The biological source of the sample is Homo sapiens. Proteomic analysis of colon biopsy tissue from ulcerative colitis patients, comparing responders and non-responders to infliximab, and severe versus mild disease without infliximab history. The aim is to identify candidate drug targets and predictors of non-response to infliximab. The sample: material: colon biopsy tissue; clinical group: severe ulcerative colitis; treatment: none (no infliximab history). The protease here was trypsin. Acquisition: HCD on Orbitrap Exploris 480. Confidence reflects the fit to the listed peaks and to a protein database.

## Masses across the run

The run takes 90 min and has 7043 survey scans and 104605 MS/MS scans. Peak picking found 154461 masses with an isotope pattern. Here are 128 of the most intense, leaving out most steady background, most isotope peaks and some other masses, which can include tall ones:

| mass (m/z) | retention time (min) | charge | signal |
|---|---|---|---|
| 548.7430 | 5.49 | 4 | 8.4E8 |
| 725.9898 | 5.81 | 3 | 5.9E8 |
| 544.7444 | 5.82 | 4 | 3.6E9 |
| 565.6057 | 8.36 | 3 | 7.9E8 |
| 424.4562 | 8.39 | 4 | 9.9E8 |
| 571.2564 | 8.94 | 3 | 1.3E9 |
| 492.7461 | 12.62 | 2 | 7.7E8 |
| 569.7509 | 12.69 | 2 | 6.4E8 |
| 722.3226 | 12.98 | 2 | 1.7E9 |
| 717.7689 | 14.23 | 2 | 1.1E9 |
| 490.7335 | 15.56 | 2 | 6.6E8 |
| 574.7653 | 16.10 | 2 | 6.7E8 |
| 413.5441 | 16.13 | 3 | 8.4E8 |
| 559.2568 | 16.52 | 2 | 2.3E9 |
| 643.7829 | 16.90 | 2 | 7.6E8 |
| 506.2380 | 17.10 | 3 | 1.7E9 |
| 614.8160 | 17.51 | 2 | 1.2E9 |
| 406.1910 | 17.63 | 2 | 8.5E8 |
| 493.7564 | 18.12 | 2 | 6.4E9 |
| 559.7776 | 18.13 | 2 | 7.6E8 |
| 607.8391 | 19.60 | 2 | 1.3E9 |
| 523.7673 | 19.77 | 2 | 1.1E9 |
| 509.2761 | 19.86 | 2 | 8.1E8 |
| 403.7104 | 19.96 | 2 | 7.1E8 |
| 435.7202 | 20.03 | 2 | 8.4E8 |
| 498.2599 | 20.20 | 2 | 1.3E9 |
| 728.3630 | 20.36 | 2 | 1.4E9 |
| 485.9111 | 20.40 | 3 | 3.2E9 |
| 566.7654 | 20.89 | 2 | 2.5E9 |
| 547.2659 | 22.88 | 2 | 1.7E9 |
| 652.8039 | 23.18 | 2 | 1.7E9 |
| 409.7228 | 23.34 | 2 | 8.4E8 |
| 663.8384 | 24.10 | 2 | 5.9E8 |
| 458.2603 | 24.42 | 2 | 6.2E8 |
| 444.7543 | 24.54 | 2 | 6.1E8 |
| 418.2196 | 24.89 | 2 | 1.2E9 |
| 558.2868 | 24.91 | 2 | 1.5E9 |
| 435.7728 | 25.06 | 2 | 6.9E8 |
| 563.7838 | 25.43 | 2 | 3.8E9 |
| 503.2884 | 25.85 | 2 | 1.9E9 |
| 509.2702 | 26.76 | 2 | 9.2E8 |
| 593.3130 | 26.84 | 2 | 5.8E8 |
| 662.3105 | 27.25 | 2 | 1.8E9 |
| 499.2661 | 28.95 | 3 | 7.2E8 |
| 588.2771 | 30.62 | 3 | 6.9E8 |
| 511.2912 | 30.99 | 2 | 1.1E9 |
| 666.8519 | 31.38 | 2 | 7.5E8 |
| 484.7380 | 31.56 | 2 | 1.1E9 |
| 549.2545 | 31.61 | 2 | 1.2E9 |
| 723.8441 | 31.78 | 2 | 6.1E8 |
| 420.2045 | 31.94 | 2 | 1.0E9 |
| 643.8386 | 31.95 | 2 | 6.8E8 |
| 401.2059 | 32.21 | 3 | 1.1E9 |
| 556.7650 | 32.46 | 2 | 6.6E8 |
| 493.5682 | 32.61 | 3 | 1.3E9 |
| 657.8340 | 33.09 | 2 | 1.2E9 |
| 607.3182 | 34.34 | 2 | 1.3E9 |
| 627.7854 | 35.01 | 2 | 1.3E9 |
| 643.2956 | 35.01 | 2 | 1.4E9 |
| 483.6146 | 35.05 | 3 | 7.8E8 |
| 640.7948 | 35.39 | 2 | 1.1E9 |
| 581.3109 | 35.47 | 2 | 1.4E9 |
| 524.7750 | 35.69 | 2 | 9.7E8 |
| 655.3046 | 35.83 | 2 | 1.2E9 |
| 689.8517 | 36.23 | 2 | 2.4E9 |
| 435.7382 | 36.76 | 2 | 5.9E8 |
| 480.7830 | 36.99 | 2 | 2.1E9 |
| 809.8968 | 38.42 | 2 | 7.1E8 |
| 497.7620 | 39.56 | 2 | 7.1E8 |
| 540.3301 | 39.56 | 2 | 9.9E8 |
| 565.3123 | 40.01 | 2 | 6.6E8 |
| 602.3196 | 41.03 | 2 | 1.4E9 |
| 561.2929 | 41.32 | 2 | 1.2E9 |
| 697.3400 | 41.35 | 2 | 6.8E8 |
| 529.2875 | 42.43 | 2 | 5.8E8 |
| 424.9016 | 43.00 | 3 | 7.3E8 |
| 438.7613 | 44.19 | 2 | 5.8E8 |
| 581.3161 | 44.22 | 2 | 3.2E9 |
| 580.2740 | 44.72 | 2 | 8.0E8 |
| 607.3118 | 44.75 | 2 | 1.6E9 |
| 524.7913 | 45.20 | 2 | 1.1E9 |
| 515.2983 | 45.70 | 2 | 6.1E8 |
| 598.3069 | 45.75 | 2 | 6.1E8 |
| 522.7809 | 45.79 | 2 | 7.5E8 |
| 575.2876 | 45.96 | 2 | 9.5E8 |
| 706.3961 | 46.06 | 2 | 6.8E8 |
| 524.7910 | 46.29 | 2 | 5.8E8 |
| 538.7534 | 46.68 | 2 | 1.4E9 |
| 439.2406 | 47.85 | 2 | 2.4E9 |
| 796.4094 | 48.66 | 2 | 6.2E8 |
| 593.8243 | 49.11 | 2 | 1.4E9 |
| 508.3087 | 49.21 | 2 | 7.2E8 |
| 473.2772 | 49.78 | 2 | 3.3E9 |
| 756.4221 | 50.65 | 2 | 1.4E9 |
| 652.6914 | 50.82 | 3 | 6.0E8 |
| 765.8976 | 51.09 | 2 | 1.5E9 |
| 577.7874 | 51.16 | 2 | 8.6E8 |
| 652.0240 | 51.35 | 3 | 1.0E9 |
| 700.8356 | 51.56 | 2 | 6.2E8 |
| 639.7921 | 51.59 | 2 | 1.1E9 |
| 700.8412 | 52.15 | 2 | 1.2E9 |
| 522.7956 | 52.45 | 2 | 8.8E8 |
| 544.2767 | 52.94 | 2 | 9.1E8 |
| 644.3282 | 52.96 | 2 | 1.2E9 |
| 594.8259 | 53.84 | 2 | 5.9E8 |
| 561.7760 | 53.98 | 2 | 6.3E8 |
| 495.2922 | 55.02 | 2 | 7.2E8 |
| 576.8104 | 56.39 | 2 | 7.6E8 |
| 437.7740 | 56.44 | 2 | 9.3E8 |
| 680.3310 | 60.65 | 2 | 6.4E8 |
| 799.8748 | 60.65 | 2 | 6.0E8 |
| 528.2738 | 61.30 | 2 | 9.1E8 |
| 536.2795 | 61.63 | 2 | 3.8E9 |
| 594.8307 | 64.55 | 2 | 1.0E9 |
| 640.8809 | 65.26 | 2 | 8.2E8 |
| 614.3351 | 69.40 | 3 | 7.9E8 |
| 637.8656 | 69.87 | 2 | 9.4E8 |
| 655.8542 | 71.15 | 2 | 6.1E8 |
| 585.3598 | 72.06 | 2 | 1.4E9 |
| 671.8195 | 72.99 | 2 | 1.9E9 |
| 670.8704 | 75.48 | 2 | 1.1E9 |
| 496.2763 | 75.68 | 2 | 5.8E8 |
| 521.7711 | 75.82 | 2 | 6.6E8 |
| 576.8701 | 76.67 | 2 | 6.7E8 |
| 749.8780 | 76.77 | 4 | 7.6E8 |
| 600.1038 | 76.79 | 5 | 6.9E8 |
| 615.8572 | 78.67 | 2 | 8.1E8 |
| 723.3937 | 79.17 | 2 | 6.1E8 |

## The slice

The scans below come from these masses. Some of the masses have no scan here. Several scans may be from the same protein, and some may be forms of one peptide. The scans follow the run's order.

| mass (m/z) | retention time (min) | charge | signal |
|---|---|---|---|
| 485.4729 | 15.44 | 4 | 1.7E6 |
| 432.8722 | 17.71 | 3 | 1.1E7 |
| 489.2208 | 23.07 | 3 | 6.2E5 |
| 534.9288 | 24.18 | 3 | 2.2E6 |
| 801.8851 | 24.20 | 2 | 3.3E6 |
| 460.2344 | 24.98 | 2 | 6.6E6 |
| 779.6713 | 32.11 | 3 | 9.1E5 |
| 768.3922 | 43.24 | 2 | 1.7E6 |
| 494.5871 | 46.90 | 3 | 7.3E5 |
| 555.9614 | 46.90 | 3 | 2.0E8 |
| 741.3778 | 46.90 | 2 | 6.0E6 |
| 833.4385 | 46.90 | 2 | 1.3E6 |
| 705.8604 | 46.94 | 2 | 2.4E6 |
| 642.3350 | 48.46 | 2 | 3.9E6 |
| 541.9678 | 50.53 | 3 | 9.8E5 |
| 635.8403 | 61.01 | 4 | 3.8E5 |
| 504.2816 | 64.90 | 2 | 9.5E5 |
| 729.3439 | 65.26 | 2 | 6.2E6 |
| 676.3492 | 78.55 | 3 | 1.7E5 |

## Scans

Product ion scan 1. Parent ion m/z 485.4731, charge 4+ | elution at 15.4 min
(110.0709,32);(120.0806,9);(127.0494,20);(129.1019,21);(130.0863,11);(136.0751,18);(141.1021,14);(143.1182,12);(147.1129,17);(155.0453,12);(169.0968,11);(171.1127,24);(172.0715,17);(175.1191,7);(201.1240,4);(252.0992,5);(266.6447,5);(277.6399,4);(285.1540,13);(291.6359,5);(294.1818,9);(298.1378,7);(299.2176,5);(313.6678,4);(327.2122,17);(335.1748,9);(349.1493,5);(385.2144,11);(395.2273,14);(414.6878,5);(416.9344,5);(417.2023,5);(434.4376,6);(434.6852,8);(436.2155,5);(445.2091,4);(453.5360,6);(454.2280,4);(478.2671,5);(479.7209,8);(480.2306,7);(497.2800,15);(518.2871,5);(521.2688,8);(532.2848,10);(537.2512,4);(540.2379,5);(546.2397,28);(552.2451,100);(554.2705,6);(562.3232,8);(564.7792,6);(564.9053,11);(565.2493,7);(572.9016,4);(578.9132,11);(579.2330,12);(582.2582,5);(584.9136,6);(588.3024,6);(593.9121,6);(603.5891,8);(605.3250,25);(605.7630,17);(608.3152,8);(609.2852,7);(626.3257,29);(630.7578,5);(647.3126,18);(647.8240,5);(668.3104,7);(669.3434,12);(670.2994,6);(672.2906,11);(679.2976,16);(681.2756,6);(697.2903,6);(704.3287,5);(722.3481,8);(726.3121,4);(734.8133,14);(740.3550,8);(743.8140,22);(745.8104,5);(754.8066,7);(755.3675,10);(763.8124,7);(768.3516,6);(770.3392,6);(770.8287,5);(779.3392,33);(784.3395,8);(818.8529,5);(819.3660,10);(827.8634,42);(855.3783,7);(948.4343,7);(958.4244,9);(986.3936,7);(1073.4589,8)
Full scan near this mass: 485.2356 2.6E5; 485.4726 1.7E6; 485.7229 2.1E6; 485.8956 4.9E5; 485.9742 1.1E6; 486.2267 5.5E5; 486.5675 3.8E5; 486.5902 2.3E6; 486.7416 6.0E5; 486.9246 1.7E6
Explained peaks:
- y1 +K, 147.1129
- y2 +F, 294.1818
- y3 +T, 395.2273
- y4 +H, 532.2848
- y4(2+), 266.6447
- y5 +H, 669.3434
- y5(2+), 335.1748
- y8 +SSD, 958.4244
- y8(2+), 479.7209
- y9 +D, 1073.4589
- y10(2+) +H, 605.7630
- y11(2+) +F, 679.2976
- y12(2+) +E, 743.8140
- y13(2+) +A, 779.3392
- y14(2+) +P, 827.8634
- y14(3+), 552.2451
- b2 +LG, 171.1127
- b3 +N, 285.1540
- y1-18, 129.1019
- y1-17, 130.0863
- y11-18(2+), 670.2994
- y12-18(2+), 734.8133
- y13-18(2+), 770.3392
- y13-17(2+), 770.8287
- y14-18(2+), 818.8529
- b5-17, 436.2155
- b14-18(2+), 763.8124
- a2, 143.1182
- PA-28 internal, 141.1021
- PA internal, 169.0968
- GN internal, 172.0715
- PAE internal, 298.1378
- PAEF internal, 445.2091
- PAEFHD internal, 697.2903
- imm(H), 110.0709
- imm(F), 120.0806
Interpretation: LGNPAEFHDSSDHHTFK
Assignment confidence: 99%

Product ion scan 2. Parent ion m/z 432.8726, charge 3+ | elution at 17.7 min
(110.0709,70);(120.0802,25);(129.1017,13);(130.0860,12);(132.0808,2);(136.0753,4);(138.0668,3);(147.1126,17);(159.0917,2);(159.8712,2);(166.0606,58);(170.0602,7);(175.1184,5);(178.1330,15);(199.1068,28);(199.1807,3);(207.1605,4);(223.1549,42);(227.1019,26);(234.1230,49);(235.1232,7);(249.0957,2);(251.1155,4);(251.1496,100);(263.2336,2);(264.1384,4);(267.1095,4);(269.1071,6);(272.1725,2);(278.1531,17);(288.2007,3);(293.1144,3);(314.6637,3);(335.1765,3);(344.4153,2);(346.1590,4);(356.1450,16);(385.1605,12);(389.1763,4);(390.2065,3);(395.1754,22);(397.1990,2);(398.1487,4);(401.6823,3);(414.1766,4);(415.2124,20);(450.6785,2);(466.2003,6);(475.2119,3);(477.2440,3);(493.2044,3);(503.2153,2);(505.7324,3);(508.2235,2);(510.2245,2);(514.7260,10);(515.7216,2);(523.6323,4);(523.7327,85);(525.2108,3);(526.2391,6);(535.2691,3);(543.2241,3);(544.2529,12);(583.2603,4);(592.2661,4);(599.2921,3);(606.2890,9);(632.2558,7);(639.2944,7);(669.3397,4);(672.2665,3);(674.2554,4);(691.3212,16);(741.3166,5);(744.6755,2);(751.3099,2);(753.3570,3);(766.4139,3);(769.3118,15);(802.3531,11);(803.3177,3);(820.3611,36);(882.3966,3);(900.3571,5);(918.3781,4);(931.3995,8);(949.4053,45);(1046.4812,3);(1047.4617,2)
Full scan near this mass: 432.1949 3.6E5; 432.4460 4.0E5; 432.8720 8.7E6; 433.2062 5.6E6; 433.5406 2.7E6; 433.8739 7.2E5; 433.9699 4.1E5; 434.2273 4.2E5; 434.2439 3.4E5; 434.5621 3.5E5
Explained peaks:
- y1 +K, 147.1126
- y2 +M, 278.1531
- y3 +H, 415.2124
- y4 +E, 544.2529
- y5 +F, 691.3212
- y5(2+), 346.1590
- y6 +E, 820.3611
- y7 +E, 949.4053
- y7(2+), 475.2119
- y8(2+) +P, 523.7327
- y9(2+) +H, 592.2661
- y9(3+), 395.1754
- b2 +LH, 251.1496
- b4 +PE, 477.2440
- b5 +E, 606.2890
- b6 +F, 753.3570
- b7 +E, 882.3966
- b8(2+) +H, 510.2245
- y1-18, 129.1017
- y1-17, 130.0860
- y3-18, 397.1990
- y4-18, 526.2391
- y6-18, 802.3531
- y6-18(2+), 401.6823
- y7-18, 931.3995
- y7-18(2+), 466.2003
- y8-18(2+), 514.7260
- y9-18(2+), 583.2603
- a2, 223.1549
- PE-28 internal, 199.1068
- PE internal, 227.1019
- EH-18 internal, 249.0957
- EH internal, 267.1095
- HM internal, 269.1071
- PEE internal, 356.1450
- EHM internal, 398.1487
- FEH internal, 414.1766
- HPEE internal, 493.2044
- PEEF internal, 503.2153
- PEEFE internal, 632.2558
- PEEFEH internal, 769.3118
- imm(H), 110.0709
- imm(F), 120.0802
Interpretation: LHPEEFEHMK
Assignment confidence: 99%

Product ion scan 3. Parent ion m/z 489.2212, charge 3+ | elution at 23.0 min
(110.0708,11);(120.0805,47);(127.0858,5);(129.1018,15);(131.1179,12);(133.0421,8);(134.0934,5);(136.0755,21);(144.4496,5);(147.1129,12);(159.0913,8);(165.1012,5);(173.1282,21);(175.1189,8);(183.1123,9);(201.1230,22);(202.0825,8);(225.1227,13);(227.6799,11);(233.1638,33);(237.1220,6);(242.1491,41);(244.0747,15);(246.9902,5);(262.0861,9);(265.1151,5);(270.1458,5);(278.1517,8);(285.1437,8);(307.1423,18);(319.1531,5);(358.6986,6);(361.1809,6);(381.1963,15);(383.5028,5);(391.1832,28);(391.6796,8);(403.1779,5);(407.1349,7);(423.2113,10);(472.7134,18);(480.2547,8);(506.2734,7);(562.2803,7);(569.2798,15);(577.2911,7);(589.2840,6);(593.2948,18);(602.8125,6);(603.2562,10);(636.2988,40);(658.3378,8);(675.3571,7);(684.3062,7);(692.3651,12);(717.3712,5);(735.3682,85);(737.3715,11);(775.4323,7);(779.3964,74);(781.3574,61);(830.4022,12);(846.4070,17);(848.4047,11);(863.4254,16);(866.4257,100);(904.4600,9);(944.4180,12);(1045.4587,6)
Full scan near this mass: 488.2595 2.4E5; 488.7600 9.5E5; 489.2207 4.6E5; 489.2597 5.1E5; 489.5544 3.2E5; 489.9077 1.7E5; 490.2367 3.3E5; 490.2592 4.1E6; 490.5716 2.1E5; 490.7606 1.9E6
Explained peaks:
- y1 +R, 175.1189
- y3 +EG, 361.1809
- y5 +AH, 569.2798
- y5(2+), 285.1437
- y6 +D, 684.3062
- y7 +P, 781.3574
- y7(2+), 391.1832
- y8 +Y, 944.4180
- y8(2+), 472.7134
- y9 +T, 1045.4587
- y10(2+) +C(+57.02), 603.2562
- b3-18, 403.1779
- a2, 233.1638
- imm(H), 110.0708
- imm(F), 120.0805
- imm(C(cam)), 133.0421
- imm(Y), 136.0755
Interpretation: LFC(+57.02)TYPDAHEGR
Assignment confidence: 99%

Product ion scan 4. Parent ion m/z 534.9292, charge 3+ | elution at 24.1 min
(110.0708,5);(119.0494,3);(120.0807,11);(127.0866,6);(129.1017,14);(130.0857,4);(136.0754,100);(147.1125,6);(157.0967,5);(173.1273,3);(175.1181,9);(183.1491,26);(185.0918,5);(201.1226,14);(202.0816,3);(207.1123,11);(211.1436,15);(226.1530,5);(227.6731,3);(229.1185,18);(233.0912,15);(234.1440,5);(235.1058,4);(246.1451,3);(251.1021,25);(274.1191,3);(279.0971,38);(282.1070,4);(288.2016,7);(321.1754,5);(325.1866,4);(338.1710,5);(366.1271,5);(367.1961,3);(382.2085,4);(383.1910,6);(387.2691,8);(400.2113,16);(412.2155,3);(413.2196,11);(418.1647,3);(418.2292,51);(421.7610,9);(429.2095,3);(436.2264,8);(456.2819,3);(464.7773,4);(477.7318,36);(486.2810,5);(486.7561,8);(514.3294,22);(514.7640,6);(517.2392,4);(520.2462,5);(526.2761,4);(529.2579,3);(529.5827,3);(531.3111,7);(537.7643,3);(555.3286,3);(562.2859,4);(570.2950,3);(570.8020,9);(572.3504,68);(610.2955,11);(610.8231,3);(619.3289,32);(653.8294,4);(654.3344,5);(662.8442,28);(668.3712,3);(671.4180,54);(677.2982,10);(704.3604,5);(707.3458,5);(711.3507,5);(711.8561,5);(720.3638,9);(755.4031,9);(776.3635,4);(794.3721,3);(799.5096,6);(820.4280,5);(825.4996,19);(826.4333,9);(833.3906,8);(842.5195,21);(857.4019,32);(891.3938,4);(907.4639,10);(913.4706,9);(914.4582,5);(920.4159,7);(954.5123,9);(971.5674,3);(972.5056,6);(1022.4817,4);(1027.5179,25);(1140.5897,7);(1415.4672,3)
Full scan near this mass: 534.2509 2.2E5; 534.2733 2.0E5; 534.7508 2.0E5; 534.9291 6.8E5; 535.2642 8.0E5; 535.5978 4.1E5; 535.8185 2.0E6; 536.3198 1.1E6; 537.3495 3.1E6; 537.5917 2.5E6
Explained peaks:
- y1 +K, 147.1125
- y2 +S, 234.1440
- y3 +S, 321.1754
- y4 +P, 418.2292
- y5 +I, 531.3111
- y6 +H, 668.3712
- y7 +S, 755.4031
- y8 +A, 826.4333
- y9 +S, 913.4706
- y10 +N, 1027.5179
- y11 +I, 1140.5897
- y11(2+), 570.8020
- y12(2+) +P, 619.3289
- y12(3+), 413.2196
- y13(2+) +S, 662.8442
- y14(2+) +D, 720.3638
- b2 +YD, 279.0971
- b3 +S, 366.1271
- y1-18, 129.1017
- y1-17, 130.0857
- y11-17(2+), 562.2859
- y13-17(2+), 654.3344
- y14-18(2+), 711.3507
- a2, 251.1021
- p-17(3+), 529.2579
- PIN internal, 325.1866
- SPIN internal, 412.2155
- imm(H), 110.0708
- imm(Y), 136.0754
- y14-18(2+)+i, 711.8561
Interpretation: YDSPINSASHIPSSK
Assignment confidence: 99%

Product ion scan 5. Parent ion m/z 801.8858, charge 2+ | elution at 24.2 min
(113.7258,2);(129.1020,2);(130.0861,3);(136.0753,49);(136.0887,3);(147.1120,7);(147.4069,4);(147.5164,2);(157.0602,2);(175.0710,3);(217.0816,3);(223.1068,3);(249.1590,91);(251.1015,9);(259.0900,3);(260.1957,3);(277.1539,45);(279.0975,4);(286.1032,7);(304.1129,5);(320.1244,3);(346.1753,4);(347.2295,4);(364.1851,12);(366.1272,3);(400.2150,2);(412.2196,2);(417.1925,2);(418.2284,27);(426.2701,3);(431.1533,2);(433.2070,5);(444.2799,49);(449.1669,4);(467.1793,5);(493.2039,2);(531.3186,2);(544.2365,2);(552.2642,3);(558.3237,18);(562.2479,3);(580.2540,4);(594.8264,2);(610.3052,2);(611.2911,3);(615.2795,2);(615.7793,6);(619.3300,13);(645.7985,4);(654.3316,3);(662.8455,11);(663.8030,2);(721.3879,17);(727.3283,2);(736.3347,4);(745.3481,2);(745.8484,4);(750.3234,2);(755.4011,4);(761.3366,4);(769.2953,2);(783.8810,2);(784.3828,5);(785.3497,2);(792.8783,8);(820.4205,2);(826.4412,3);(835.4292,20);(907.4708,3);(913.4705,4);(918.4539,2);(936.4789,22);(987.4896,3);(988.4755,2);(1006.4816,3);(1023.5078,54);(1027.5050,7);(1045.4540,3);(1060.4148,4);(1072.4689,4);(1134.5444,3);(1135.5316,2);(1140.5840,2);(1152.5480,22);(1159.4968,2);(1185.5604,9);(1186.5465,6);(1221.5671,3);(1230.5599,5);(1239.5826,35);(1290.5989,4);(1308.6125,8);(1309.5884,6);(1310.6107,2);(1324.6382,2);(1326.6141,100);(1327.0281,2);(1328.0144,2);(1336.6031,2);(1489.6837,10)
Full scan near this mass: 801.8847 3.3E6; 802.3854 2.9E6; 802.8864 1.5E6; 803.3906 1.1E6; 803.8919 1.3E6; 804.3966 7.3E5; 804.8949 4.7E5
Same neutral mass as scan 4, in a different charge state and at about the same time. The peaks in common include scan 4's y5, y7, y8, y9, y10, y11, y12(2+) and y13(2+).
Explained peaks:
- y1 +K, 147.1120
- y4 +PSS, 418.2284
- y5 +I, 531.3186
- y7 +SH, 755.4011
- y8 +A, 826.4412
- y9 +S, 913.4705
- y10 +N, 1027.5050
- y11 +I, 1140.5840
- y12(2+) +P, 619.3300
- y13(2+) +S, 662.8455
- b2 +YD, 279.0975
- b3 +S, 366.1272
- b10, 1072.4689
- b11 +I, 1185.5604
- y1-18, 129.1020
- y1-17, 130.0861
- y4-18, 400.2150
- y13-17(2+), 654.3316
- a2, 251.1015
- p-18(2+), 792.8783
- imm(Y), 136.0753
Interpretation: YDSPINSASHIPSSK
Assignment confidence: 99%

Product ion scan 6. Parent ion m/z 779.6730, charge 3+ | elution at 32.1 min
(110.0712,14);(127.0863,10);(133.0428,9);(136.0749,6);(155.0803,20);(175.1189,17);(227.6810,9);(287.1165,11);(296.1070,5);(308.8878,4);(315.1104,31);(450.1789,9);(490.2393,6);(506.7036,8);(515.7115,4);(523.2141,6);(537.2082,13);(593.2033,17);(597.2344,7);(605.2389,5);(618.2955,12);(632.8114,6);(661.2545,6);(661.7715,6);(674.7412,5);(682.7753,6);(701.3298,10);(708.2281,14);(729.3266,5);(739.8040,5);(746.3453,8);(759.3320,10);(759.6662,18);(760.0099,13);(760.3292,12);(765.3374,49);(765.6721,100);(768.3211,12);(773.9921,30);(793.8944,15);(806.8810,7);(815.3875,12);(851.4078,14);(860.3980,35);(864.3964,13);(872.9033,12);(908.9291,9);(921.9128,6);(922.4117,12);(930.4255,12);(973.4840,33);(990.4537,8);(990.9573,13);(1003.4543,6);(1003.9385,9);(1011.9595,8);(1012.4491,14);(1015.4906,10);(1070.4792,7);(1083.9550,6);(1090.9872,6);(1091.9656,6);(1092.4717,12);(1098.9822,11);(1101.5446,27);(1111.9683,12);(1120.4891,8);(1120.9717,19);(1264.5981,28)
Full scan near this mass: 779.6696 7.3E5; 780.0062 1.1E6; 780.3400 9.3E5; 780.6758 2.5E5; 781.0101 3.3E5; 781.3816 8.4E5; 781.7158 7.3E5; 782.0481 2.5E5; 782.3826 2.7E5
Explained peaks: nothing assigned
Interpretation: no reliable match

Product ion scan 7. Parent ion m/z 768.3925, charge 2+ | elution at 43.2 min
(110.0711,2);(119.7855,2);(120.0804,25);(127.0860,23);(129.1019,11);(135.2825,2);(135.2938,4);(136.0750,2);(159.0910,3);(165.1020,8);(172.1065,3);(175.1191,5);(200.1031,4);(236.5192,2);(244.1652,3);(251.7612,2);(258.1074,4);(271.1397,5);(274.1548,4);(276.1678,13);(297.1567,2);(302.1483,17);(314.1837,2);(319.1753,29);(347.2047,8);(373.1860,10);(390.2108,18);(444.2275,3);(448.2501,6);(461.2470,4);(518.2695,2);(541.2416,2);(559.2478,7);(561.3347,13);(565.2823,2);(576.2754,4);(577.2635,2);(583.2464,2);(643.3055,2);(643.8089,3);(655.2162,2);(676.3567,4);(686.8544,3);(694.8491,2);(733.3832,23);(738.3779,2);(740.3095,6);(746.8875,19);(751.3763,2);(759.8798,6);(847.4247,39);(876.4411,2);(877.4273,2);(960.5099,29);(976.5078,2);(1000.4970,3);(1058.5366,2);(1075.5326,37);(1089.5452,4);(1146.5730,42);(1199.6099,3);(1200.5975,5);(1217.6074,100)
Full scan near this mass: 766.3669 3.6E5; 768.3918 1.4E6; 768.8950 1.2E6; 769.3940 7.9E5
Explained peaks:
- y1 +R, 175.1191
- y2 +T, 276.1678
- y3 +A, 347.2047
- y4 +T, 448.2501
- y5 +L, 561.3347
- y6 +D, 676.3567
- y7 +G, 733.3832
- y8 +N, 847.4247
- y9 +L, 960.5099
- y10 +D, 1075.5326
- y11 +A, 1146.5730
- y12 +A, 1217.6074
- y13(2+) +K(+43.01), 694.8491
- b2 +FK(+43.01), 319.1753
- b3 +A, 390.2108
- b4 +A, 461.2470
- b5 +D, 576.2754
- y11-17(2+), 565.2823
- y12-18, 1199.6099
- y12-17, 1200.5975
- b2-17, 302.1483
- b3-17, 373.1860
- b4-17, 444.2275
- b5-17, 559.2478
- p-17(2+), 759.8798
- AAD internal, 258.1074
- K(+43.01)AA internal, 314.1837
- imm(F), 120.0804
Interpretation: FK(+43.01)AADLNGDLTATR
Assignment confidence: 90%

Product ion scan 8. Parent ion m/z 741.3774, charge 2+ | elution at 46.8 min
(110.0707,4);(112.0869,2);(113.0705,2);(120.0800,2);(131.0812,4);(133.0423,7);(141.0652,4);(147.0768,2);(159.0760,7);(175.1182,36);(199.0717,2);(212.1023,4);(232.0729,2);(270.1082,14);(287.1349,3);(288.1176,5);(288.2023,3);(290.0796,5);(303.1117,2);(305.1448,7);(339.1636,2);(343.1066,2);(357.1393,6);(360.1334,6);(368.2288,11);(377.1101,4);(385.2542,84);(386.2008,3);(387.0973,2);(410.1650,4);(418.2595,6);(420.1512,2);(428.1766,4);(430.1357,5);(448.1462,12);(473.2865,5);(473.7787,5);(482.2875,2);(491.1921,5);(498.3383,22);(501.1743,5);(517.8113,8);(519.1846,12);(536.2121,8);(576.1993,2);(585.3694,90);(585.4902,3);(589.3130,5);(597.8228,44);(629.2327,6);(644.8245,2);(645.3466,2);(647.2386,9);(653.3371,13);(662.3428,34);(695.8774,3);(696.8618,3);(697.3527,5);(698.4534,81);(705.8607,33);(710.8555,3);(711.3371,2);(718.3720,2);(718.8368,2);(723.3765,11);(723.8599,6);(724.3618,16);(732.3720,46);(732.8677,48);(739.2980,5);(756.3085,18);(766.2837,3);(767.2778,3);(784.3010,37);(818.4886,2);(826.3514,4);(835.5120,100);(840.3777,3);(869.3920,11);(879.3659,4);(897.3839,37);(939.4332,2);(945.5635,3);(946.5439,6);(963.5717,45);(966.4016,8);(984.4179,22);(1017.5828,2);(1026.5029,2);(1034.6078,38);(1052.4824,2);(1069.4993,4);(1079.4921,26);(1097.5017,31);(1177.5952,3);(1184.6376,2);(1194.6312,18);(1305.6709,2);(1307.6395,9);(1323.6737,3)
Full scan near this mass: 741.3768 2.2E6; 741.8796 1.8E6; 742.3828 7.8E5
Explained peaks:
- y1 +R, 175.1182
- y2 +L, 288.2023
- y3 +P, 385.2542
- y4 +L, 498.3383
- y5 +S, 585.3694
- y6 +L, 698.4534
- y7 +H, 835.5120
- y7(2+), 418.2595
- y8 +Q, 963.5717
- y8(2+), 482.2875
- y9 +A, 1034.6078
- y9(2+), 517.8113
- y10 +C(+57.02), 1194.6312
- y10(2+), 597.8228
- y11 +E, 1323.6737
- y11(2+), 662.3428
- y12(2+) +S, 705.8607
- b2 +AS, 159.0760
- b3 +E, 288.1176
- b4 +C(+57.02), 448.1462
- b5 +A, 519.1846
- b6 +Q, 647.2386
- b7 +H, 784.3010
- b8 +L, 897.3839
- b9 +S, 984.4179
- b10 +L, 1097.5017
- b12 +PL, 1307.6395
- y3-17, 368.2288
- y7-17, 818.4886
- y8-18, 945.5635
- y8-17, 946.5439
- y8-18(2+), 473.2865
- y8-17(2+), 473.7787
- y9-17, 1017.5828
- y10-17(2+), 589.3130
- y11-18, 1305.6709
- y11-18(2+), 653.3371
- y12-17(2+), 697.3527
- b2-18, 141.0652
- b3-18, 270.1082
- b4-18, 430.1357
- b5-18, 501.1743
- b6-18, 629.2327
- b7-18, 766.2837
- b7-17, 767.2778
- b9-18, 966.4016
- b10-18, 1079.4921
- a2, 131.0812
- a4, 420.1512
- a5, 491.1921
- a7, 756.3085
- a8, 869.3920
- a10, 1069.4993
- p-18(2+), 732.3720
- p-17(2+), 732.8677
- C(+57.02)A internal, 232.0729
- EC(+57.02) internal, 290.0796
- C(+57.02)AQ internal, 360.1334
- SEC(+57.02) internal, 377.1101
- imm(H), 110.0707
- imm(R-17), 112.0869
- imm(C(cam)), 133.0423
Interpretation: ASEC(+57.02)AQHLSLPLR
Assignment confidence: 99%

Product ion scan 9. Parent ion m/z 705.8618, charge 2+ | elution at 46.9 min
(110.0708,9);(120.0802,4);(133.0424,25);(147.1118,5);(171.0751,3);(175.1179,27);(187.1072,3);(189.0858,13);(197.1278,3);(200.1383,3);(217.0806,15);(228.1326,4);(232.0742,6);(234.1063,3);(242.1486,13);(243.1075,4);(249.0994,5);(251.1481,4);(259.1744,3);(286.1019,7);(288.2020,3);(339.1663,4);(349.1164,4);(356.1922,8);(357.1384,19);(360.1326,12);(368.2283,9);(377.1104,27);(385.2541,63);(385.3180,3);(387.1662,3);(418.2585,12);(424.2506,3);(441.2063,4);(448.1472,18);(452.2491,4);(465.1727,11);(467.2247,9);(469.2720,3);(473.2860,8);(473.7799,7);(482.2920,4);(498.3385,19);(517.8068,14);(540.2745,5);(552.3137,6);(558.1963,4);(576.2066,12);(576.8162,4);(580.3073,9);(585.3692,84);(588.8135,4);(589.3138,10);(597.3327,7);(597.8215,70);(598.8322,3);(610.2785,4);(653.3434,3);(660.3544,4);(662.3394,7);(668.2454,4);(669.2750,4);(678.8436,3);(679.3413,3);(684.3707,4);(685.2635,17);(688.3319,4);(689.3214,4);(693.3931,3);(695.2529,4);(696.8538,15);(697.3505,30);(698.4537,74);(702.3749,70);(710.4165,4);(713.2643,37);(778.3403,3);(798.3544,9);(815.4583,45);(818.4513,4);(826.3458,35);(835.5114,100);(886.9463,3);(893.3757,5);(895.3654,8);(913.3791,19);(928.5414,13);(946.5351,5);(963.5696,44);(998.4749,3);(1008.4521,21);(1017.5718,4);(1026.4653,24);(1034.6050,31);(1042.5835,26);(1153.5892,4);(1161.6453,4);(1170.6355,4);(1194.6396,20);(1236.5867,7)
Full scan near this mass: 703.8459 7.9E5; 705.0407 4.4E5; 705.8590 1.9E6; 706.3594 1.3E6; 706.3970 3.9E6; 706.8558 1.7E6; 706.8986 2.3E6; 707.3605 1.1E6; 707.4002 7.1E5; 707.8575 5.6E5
Relative to scan 8, the neutral mass is about 71.03 Da lighter. Shared peaks include scan 8's y7(2+), y8, y8(2+), y9, y9(2+), y10, y10(2+) and y11(2+). Shifted by that mass: scan 8's b3 to 217.0806 (b2 here), b4 to 377.1104 (b3 here), b5 to 448.1472 (b4 here), b6 to 576.2066 (b5 here), b7 to 713.2643 (b6 here).
Explained peaks:
- y1 +R, 175.1179
- y2 +L, 288.2020
- y3 +P, 385.2541
- y4 +L, 498.3385
- y5 +S, 585.3692
- y6 +L, 698.4537
- y7 +H, 835.5114
- y7(2+), 418.2585
- y8 +Q, 963.5696
- y8(2+), 482.2920
- y9 +A, 1034.6050
- y9(2+), 517.8068
- y10 +C(+57.02), 1194.6396
- y10(2+), 597.8215
- y11(2+) +E, 662.3394
- b2 +SE, 217.0806
- b3 +C(+57.02), 377.1104
- b4 +A, 448.1472
- b5 +Q, 576.2066
- b6 +H, 713.2643
- b6(2+), 357.1384
- b7 +L, 826.3458
- b8 +S, 913.3791
- b9 +L, 1026.4653
- y3-17, 368.2283
- y8-17, 946.5351
- y8-18(2+), 473.2860
- y8-17(2+), 473.7799
- y9-17, 1017.5718
- y10-18(2+), 588.8135
- y10-17(2+), 589.3138
- y11-18(2+), 653.3434
- b5-18, 558.1963
- b6-18, 695.2529
- b8-18, 895.3654
- b9-18, 1008.4521
- a2, 189.0858
- a3, 349.1164
- a7, 798.3544
- a9, 998.4749
- p-18(2+), 696.8538
- p-17(2+), 697.3505
- C(+57.02)A internal, 232.0742
- HL internal, 251.1481
- C(+57.02)AQ internal, 360.1326
- imm(H), 110.0708
- imm(C(cam)), 133.0424
Interpretation: SEC(+57.02)AQHLSLPLR
Assignment confidence: 99%

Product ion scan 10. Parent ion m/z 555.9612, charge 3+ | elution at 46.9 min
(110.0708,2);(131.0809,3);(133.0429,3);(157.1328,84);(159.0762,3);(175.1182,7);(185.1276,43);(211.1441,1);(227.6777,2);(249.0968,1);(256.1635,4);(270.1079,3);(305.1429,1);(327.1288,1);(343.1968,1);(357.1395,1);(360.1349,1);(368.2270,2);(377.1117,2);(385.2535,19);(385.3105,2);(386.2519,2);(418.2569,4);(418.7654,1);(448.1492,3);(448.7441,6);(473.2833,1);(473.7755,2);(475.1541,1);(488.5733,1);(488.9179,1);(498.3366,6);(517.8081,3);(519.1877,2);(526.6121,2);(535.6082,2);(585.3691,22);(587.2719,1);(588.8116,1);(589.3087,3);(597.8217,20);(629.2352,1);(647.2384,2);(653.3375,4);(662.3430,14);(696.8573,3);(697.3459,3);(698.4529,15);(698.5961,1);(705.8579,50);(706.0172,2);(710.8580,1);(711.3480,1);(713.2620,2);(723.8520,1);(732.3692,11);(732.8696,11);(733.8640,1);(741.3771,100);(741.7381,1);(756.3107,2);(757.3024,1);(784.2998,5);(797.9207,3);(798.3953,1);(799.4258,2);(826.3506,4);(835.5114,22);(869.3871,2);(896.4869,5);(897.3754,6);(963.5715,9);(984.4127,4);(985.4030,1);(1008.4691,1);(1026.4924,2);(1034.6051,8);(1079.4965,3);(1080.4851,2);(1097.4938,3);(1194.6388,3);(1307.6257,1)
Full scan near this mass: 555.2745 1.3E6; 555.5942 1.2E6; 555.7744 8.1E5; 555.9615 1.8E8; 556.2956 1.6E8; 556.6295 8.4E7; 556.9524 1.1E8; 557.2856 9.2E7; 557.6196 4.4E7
Against scan 8, this peptide measures about 184.12 Da heavier. The two peak together, so the shorter may have broken off the longer in the ion source. The peaks in common include that scan's y7(2+), y8, y9, y9(2+), y10, y10(2+), y11(2+) and y12(2+). Shifted by that mass: that scan's b2 to 343.1968 (b4 here).
Explained peaks:
- y1 +R, 175.1182
- y3 +PL, 385.2535
- y4 +L, 498.3366
- y5 +S, 585.3691
- y6 +L, 698.4529
- y7 +H, 835.5114
- y7(2+), 418.2569
- y8 +Q, 963.5715
- y9 +A, 1034.6051
- y9(2+), 517.8081
- y10 +C(+57.02), 1194.6388
- y10(2+), 597.8217
- y11(2+) +E, 662.3430
- y12(2+) +S, 705.8579
- y13(2+) +A, 741.3771
- y14(2+) +L, 797.9207
- b2 +AL, 185.1276
- b3 +A, 256.1635
- b4 +S, 343.1968
- y3-17, 368.2270
- y8-18(2+), 473.2833
- y8-17(2+), 473.7755
- y10-18(2+), 588.8116
- y10-17(2+), 589.3087
- y11-18(2+), 653.3375
- y12-18(2+), 696.8573
- y12-17(2+), 697.3459
- y13-18(2+), 732.3692
- y13-17(2+), 732.8696
- a2, 157.1328
- AS-28 internal, 131.0809
- AS internal, 159.0762
- LP internal, 211.1441
- C(+57.02)AQ internal, 360.1349
- SEC(+57.02) internal, 377.1117
- ASEC(+57.02) internal, 448.1492
- imm(H), 110.0708
- imm(C(cam)), 133.0429
Interpretation: ALASEC(+57.02)AQHLSLPLR
Assignment confidence: 99%

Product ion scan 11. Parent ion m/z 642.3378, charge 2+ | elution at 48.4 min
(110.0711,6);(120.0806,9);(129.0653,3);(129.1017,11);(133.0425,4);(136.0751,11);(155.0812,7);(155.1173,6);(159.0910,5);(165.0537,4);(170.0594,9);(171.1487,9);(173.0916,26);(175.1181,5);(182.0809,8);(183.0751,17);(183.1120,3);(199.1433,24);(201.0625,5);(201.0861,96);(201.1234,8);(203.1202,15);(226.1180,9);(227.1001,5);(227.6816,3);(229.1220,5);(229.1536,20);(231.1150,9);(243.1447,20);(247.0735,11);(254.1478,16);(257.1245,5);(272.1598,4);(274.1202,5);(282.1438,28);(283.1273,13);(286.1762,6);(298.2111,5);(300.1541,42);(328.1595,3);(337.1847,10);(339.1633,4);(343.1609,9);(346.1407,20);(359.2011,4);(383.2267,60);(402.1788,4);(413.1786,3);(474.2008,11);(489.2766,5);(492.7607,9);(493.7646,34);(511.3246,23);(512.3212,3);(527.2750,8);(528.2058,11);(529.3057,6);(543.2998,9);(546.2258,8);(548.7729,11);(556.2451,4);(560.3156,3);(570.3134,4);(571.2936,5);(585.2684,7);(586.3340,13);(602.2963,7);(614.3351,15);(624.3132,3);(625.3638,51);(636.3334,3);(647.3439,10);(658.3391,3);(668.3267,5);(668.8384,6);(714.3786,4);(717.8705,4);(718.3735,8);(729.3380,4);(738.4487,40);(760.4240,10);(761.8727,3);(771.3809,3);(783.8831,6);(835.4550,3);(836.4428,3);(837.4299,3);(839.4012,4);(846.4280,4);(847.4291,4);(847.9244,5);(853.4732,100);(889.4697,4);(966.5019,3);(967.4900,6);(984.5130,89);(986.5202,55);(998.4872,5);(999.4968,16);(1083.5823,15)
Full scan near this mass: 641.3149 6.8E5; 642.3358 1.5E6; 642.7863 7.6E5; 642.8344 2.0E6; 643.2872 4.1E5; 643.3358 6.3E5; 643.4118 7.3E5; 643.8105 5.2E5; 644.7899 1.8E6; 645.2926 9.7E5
Explained peaks:
- y2 +PL, 229.1536
- y3 +G, 286.1762
- y4 +P, 383.2267
- y5 +K, 511.3246
- y6 +N, 625.3638
- y7 +I, 738.4487
- y8 +D, 853.4732
- y9 +M, 984.5130
- y9(2+), 492.7607
- y10 +V, 1083.5823
- b2 +EA, 201.0861
- b3 +V, 300.1541
- b5 +MD, 546.2258
- b9, 998.4872
- y8-17, 836.4428
- y9-18, 966.5019
- y9-17, 967.4900
- b2-18, 183.0751
- b3-18, 282.1438
- b5-18, 528.2058
- a2, 173.0916
- a3, 272.1598
- PG internal, 155.0812
- VM-28 internal, 203.1202
- VM internal, 231.1150
- NK internal, 243.1447
- MD internal, 247.0735
- DIN internal, 343.1609
- VMD internal, 346.1407
- MDIN internal, 474.2008
Interpretation: EAVMDINKPGPL
Assignment confidence: 99%

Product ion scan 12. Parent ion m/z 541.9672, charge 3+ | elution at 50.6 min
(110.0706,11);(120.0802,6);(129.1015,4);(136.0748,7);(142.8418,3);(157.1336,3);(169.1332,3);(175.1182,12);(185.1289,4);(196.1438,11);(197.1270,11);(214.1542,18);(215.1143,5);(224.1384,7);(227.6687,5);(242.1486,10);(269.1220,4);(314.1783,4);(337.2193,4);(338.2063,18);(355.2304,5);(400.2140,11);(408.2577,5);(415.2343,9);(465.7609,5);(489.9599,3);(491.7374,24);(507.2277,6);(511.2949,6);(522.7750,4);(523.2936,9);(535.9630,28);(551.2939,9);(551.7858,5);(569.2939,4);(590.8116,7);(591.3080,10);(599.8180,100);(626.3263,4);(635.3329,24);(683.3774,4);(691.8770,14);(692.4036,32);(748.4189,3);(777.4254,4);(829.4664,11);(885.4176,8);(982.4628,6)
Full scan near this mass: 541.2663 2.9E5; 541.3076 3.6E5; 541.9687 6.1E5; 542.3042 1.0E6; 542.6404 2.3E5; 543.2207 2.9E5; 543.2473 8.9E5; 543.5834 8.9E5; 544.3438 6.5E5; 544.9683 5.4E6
Explained peaks:
- y1 +R, 175.1182
- y6, 692.4036
- y7 +H, 829.4664
- y7(2+), 415.2343
- y8(2+) +T, 465.7609
- y9(2+) +N, 522.7750
- y10(2+) +G, 551.2939
- y11(2+) +P, 599.8180
- y12(2+) +A, 635.3329
- y13(2+) +L, 691.8770
- y14(2+) +L, 748.4189
- b2 +QL, 242.1486
- b3 +L, 355.2304
- y11-18(2+), 590.8116
- y11-17(2+), 591.3080
- y12-18(2+), 626.3263
- b2-18, 224.1384
- b3-18, 337.2193
- b3-17, 338.2063
- b4-18, 408.2577
- b8-18, 777.4254
- a2, 214.1542
- p-18(3+), 535.9630
- LA-28 internal, 157.1336
- LA internal, 185.1289
- PGN internal, 269.1220
- PGNTH internal, 507.2277
- imm(H), 110.0706
- imm(F), 120.0802
Interpretation: QLLAPGNTHGSFLIR
Assignment confidence: 99%

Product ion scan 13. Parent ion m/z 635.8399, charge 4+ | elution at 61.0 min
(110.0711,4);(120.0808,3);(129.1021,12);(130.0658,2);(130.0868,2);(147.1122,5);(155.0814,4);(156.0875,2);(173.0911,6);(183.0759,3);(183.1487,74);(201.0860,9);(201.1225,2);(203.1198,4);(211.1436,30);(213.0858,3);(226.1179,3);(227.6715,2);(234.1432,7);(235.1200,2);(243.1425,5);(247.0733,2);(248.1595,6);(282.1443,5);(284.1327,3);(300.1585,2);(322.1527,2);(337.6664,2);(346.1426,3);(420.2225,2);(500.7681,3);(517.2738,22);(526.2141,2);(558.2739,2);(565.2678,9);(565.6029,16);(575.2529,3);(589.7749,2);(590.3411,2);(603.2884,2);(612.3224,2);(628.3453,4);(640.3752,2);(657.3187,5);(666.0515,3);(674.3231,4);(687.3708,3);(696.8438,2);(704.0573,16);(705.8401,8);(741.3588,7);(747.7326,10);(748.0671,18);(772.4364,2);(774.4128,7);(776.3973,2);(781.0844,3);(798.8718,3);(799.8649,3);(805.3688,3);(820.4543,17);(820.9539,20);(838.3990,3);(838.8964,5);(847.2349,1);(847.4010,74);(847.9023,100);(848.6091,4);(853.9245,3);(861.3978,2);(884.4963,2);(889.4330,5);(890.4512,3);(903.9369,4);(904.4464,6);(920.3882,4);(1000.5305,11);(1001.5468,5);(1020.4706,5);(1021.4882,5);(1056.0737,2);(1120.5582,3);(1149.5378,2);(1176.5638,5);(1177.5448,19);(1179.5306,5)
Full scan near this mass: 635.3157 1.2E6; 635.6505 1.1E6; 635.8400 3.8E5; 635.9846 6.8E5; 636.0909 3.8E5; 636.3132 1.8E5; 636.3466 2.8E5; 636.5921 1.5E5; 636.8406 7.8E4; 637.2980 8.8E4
Explained peaks:
- y1 +K, 147.1122
- y2 +T, 248.1595
- y9, 1000.5305
- y9(2+), 500.7681
- y15(2+), 820.4543
- y16(2+) +K, 884.4963
- y19(3+) +DIN, 704.0573
- y20(3+) +M, 747.7326
- b2 +EA, 201.0860
- b3 +V, 300.1585
- y1-18, 129.1021
- y1-17, 130.0868
- b2-18, 183.0759
- b3-18, 282.1443
- a2, 173.0911
- imm(F), 120.0808
- y20(3+)+i, 748.0671
- y15(2+)+i, 820.9539
Interpretation: EAVMDINKPGPLFKPENGLLETK
Assignment confidence: 90%

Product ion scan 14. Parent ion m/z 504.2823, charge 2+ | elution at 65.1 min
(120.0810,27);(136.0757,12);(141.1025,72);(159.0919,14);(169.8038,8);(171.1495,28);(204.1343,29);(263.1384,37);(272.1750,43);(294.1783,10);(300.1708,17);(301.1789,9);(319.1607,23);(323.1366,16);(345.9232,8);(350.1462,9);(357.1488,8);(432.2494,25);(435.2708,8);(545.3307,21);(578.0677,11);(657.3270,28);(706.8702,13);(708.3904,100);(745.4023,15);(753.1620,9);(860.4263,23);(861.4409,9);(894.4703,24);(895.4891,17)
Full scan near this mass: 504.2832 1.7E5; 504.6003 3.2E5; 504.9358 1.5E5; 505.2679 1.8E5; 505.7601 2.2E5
Explained peaks:
- y2 +GK, 204.1343
- y3 +D, 319.1607
- y4 +L, 432.2494
- y5 +L, 545.3307
- y6 +Y, 708.3904
- y7 +W, 894.4703
- b2 +IW, 300.1708
- b7, 861.4409
- a2, 272.1750
- imm(Y), 136.0757
- imm(W), 159.0919
Interpretation: IWYLLDGK
Assignment confidence: 99%

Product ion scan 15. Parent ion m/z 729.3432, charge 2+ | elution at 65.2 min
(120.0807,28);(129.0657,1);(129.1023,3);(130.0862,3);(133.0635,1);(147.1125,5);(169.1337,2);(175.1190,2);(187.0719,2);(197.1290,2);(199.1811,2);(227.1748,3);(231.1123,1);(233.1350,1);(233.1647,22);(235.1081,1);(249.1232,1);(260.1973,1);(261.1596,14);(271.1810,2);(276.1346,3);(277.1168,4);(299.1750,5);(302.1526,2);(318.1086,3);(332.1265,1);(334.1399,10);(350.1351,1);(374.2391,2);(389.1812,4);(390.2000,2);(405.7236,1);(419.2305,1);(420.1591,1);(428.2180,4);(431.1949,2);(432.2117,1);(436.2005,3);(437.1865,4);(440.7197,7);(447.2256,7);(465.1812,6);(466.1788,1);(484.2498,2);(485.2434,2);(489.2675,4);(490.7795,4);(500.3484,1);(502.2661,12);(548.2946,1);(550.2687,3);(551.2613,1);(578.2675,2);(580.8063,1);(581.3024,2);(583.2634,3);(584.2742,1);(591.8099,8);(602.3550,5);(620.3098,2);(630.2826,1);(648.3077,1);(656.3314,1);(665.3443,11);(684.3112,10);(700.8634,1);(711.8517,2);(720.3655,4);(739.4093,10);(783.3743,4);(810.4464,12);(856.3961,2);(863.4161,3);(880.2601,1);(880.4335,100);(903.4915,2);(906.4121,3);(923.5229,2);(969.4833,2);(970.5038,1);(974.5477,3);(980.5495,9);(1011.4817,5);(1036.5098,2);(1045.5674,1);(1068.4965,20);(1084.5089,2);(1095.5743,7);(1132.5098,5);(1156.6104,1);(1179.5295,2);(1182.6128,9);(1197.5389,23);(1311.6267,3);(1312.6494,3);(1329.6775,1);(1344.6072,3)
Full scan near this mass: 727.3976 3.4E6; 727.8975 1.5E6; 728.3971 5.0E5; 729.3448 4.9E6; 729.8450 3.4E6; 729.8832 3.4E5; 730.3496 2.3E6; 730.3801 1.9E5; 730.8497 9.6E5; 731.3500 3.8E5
Explained peaks:
- y1 +R, 175.1190
- y3 +TC(+57.02), 436.2005
- y4 +F, 583.2634
- y5 +T, 684.3112
- y6 +V, 783.3743
- y7 +P, 880.4335
- y7(2+), 440.7197
- y8 +M, 1011.4817
- y9 +G, 1068.4965
- y10 +E, 1197.5389
- y11 +F, 1344.6072
- b2 +IF, 261.1596
- b3 +E, 390.2000
- b4 +G, 447.2256
- b5 +M, 578.2675
- y7-17, 863.4161
- y7-17(2+), 432.2117
- y10-18, 1179.5295
- a2, 233.1647
- a4, 419.2305
- a5, 550.2687
- PV-28 internal, 169.1337
- EG internal, 187.0719
- PV internal, 197.1290
- TF-18 internal, 231.1123
- TF internal, 249.1232
- FE internal, 277.1168
- FEG internal, 334.1399
- FEGM internal, 465.1812
- imm(F), 120.0807
Interpretation: IFEGMPVTFTC(+57.02)R
Assignment confidence: 90%

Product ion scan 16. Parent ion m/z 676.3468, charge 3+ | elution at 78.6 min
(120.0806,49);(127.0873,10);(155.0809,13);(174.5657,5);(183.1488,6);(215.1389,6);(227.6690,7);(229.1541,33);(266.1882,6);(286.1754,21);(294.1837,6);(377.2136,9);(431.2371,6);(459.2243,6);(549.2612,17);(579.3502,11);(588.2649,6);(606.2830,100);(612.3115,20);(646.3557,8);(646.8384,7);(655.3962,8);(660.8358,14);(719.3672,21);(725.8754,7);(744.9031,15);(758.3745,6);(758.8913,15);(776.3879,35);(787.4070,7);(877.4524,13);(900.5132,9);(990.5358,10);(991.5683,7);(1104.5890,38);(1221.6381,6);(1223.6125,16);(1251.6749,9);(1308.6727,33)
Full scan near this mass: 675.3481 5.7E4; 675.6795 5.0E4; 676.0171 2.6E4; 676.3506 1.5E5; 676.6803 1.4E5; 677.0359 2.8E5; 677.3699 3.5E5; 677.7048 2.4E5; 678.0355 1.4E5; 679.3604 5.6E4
Explained peaks:
- y3 +TTR, 377.2136
- y5 +GD, 549.2612
- y6 +G, 606.2830
- y7 +I, 719.3672
- y8 +G, 776.3879
- b4, 459.2243
- b8, 877.4524
- b9 +L, 990.5358
- b10 +N, 1104.5890
- b12 +FG, 1308.6727
- y6-18, 588.2649
- y8-18, 758.3745
- imm(F), 120.0806
Interpretation: (-18.01)-ELFSPLHALNFGIGGDTTR
Assignment confidence: 65%
Could also be: other (prob. 35%)

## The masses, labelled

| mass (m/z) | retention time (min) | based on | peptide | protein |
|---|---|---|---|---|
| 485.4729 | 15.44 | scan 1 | LGNPAEFHDSSDHHTFK | RCN1 |
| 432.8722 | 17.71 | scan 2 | LHPEEFEHMK | RCN1 |
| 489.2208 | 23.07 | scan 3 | LFC(+57.02)TYPDAHEGR | DICER1 |
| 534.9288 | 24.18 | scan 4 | YDSPINSASHIPSSK | ABLIM1 |
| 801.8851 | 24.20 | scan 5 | YDSPINSASHIPSSK | ABLIM1 |
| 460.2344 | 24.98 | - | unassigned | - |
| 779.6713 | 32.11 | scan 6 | unassigned | - |
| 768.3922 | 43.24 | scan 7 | FK(+43.01)AADLNGDLTATR | RCN1 |
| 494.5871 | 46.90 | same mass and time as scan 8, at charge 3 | ASEC(+57.02)AQHLSLPLR | PGLYRP1 |
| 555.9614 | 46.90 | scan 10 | ALASEC(+57.02)AQHLSLPLR | PGLYRP1 |
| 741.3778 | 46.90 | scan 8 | ASEC(+57.02)AQHLSLPLR | PGLYRP1 |
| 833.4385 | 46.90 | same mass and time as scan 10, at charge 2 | ALASEC(+57.02)AQHLSLPLR | PGLYRP1 |
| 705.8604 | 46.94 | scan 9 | SEC(+57.02)AQHLSLPLR | PGLYRP1 |
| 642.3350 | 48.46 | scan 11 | EAVMDINKPGPL | PROS1 |
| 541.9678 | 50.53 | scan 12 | QLLAPGNTHGSFLIR | LCK |
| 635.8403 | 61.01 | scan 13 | EAVMDINKPGPLFKPENGLLETK | PROS1 |
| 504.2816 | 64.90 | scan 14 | IWYLLDGK | MRPL13 |
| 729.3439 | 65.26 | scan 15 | IFEGMPVTFTC(+57.02)R | PALLD |
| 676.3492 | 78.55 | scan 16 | (-18.01)-ELFSPLHALNFGIGGDTTR (uncertain) | PAFAH1B2, if the peptide is right |

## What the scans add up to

- Scans 1, 2 and 7: 3 peptides of Reticulocalbin-1 (RCN1, Q15293). These scans cover residues 149-165, 175-188 and 195-204 of its 331 residues.
- Scans 8, 9 and 10: 3 peptides of Peptidoglycan recognition protein 1 (PGLYRP1, O75594). These scans cover residues 41-55 of its 196 residues.
- Scans 11 and 13: 2 peptides of Vitamin K-dependent protein S (PROS1, P07225). These scans cover residues 402-424 of its 676 residues.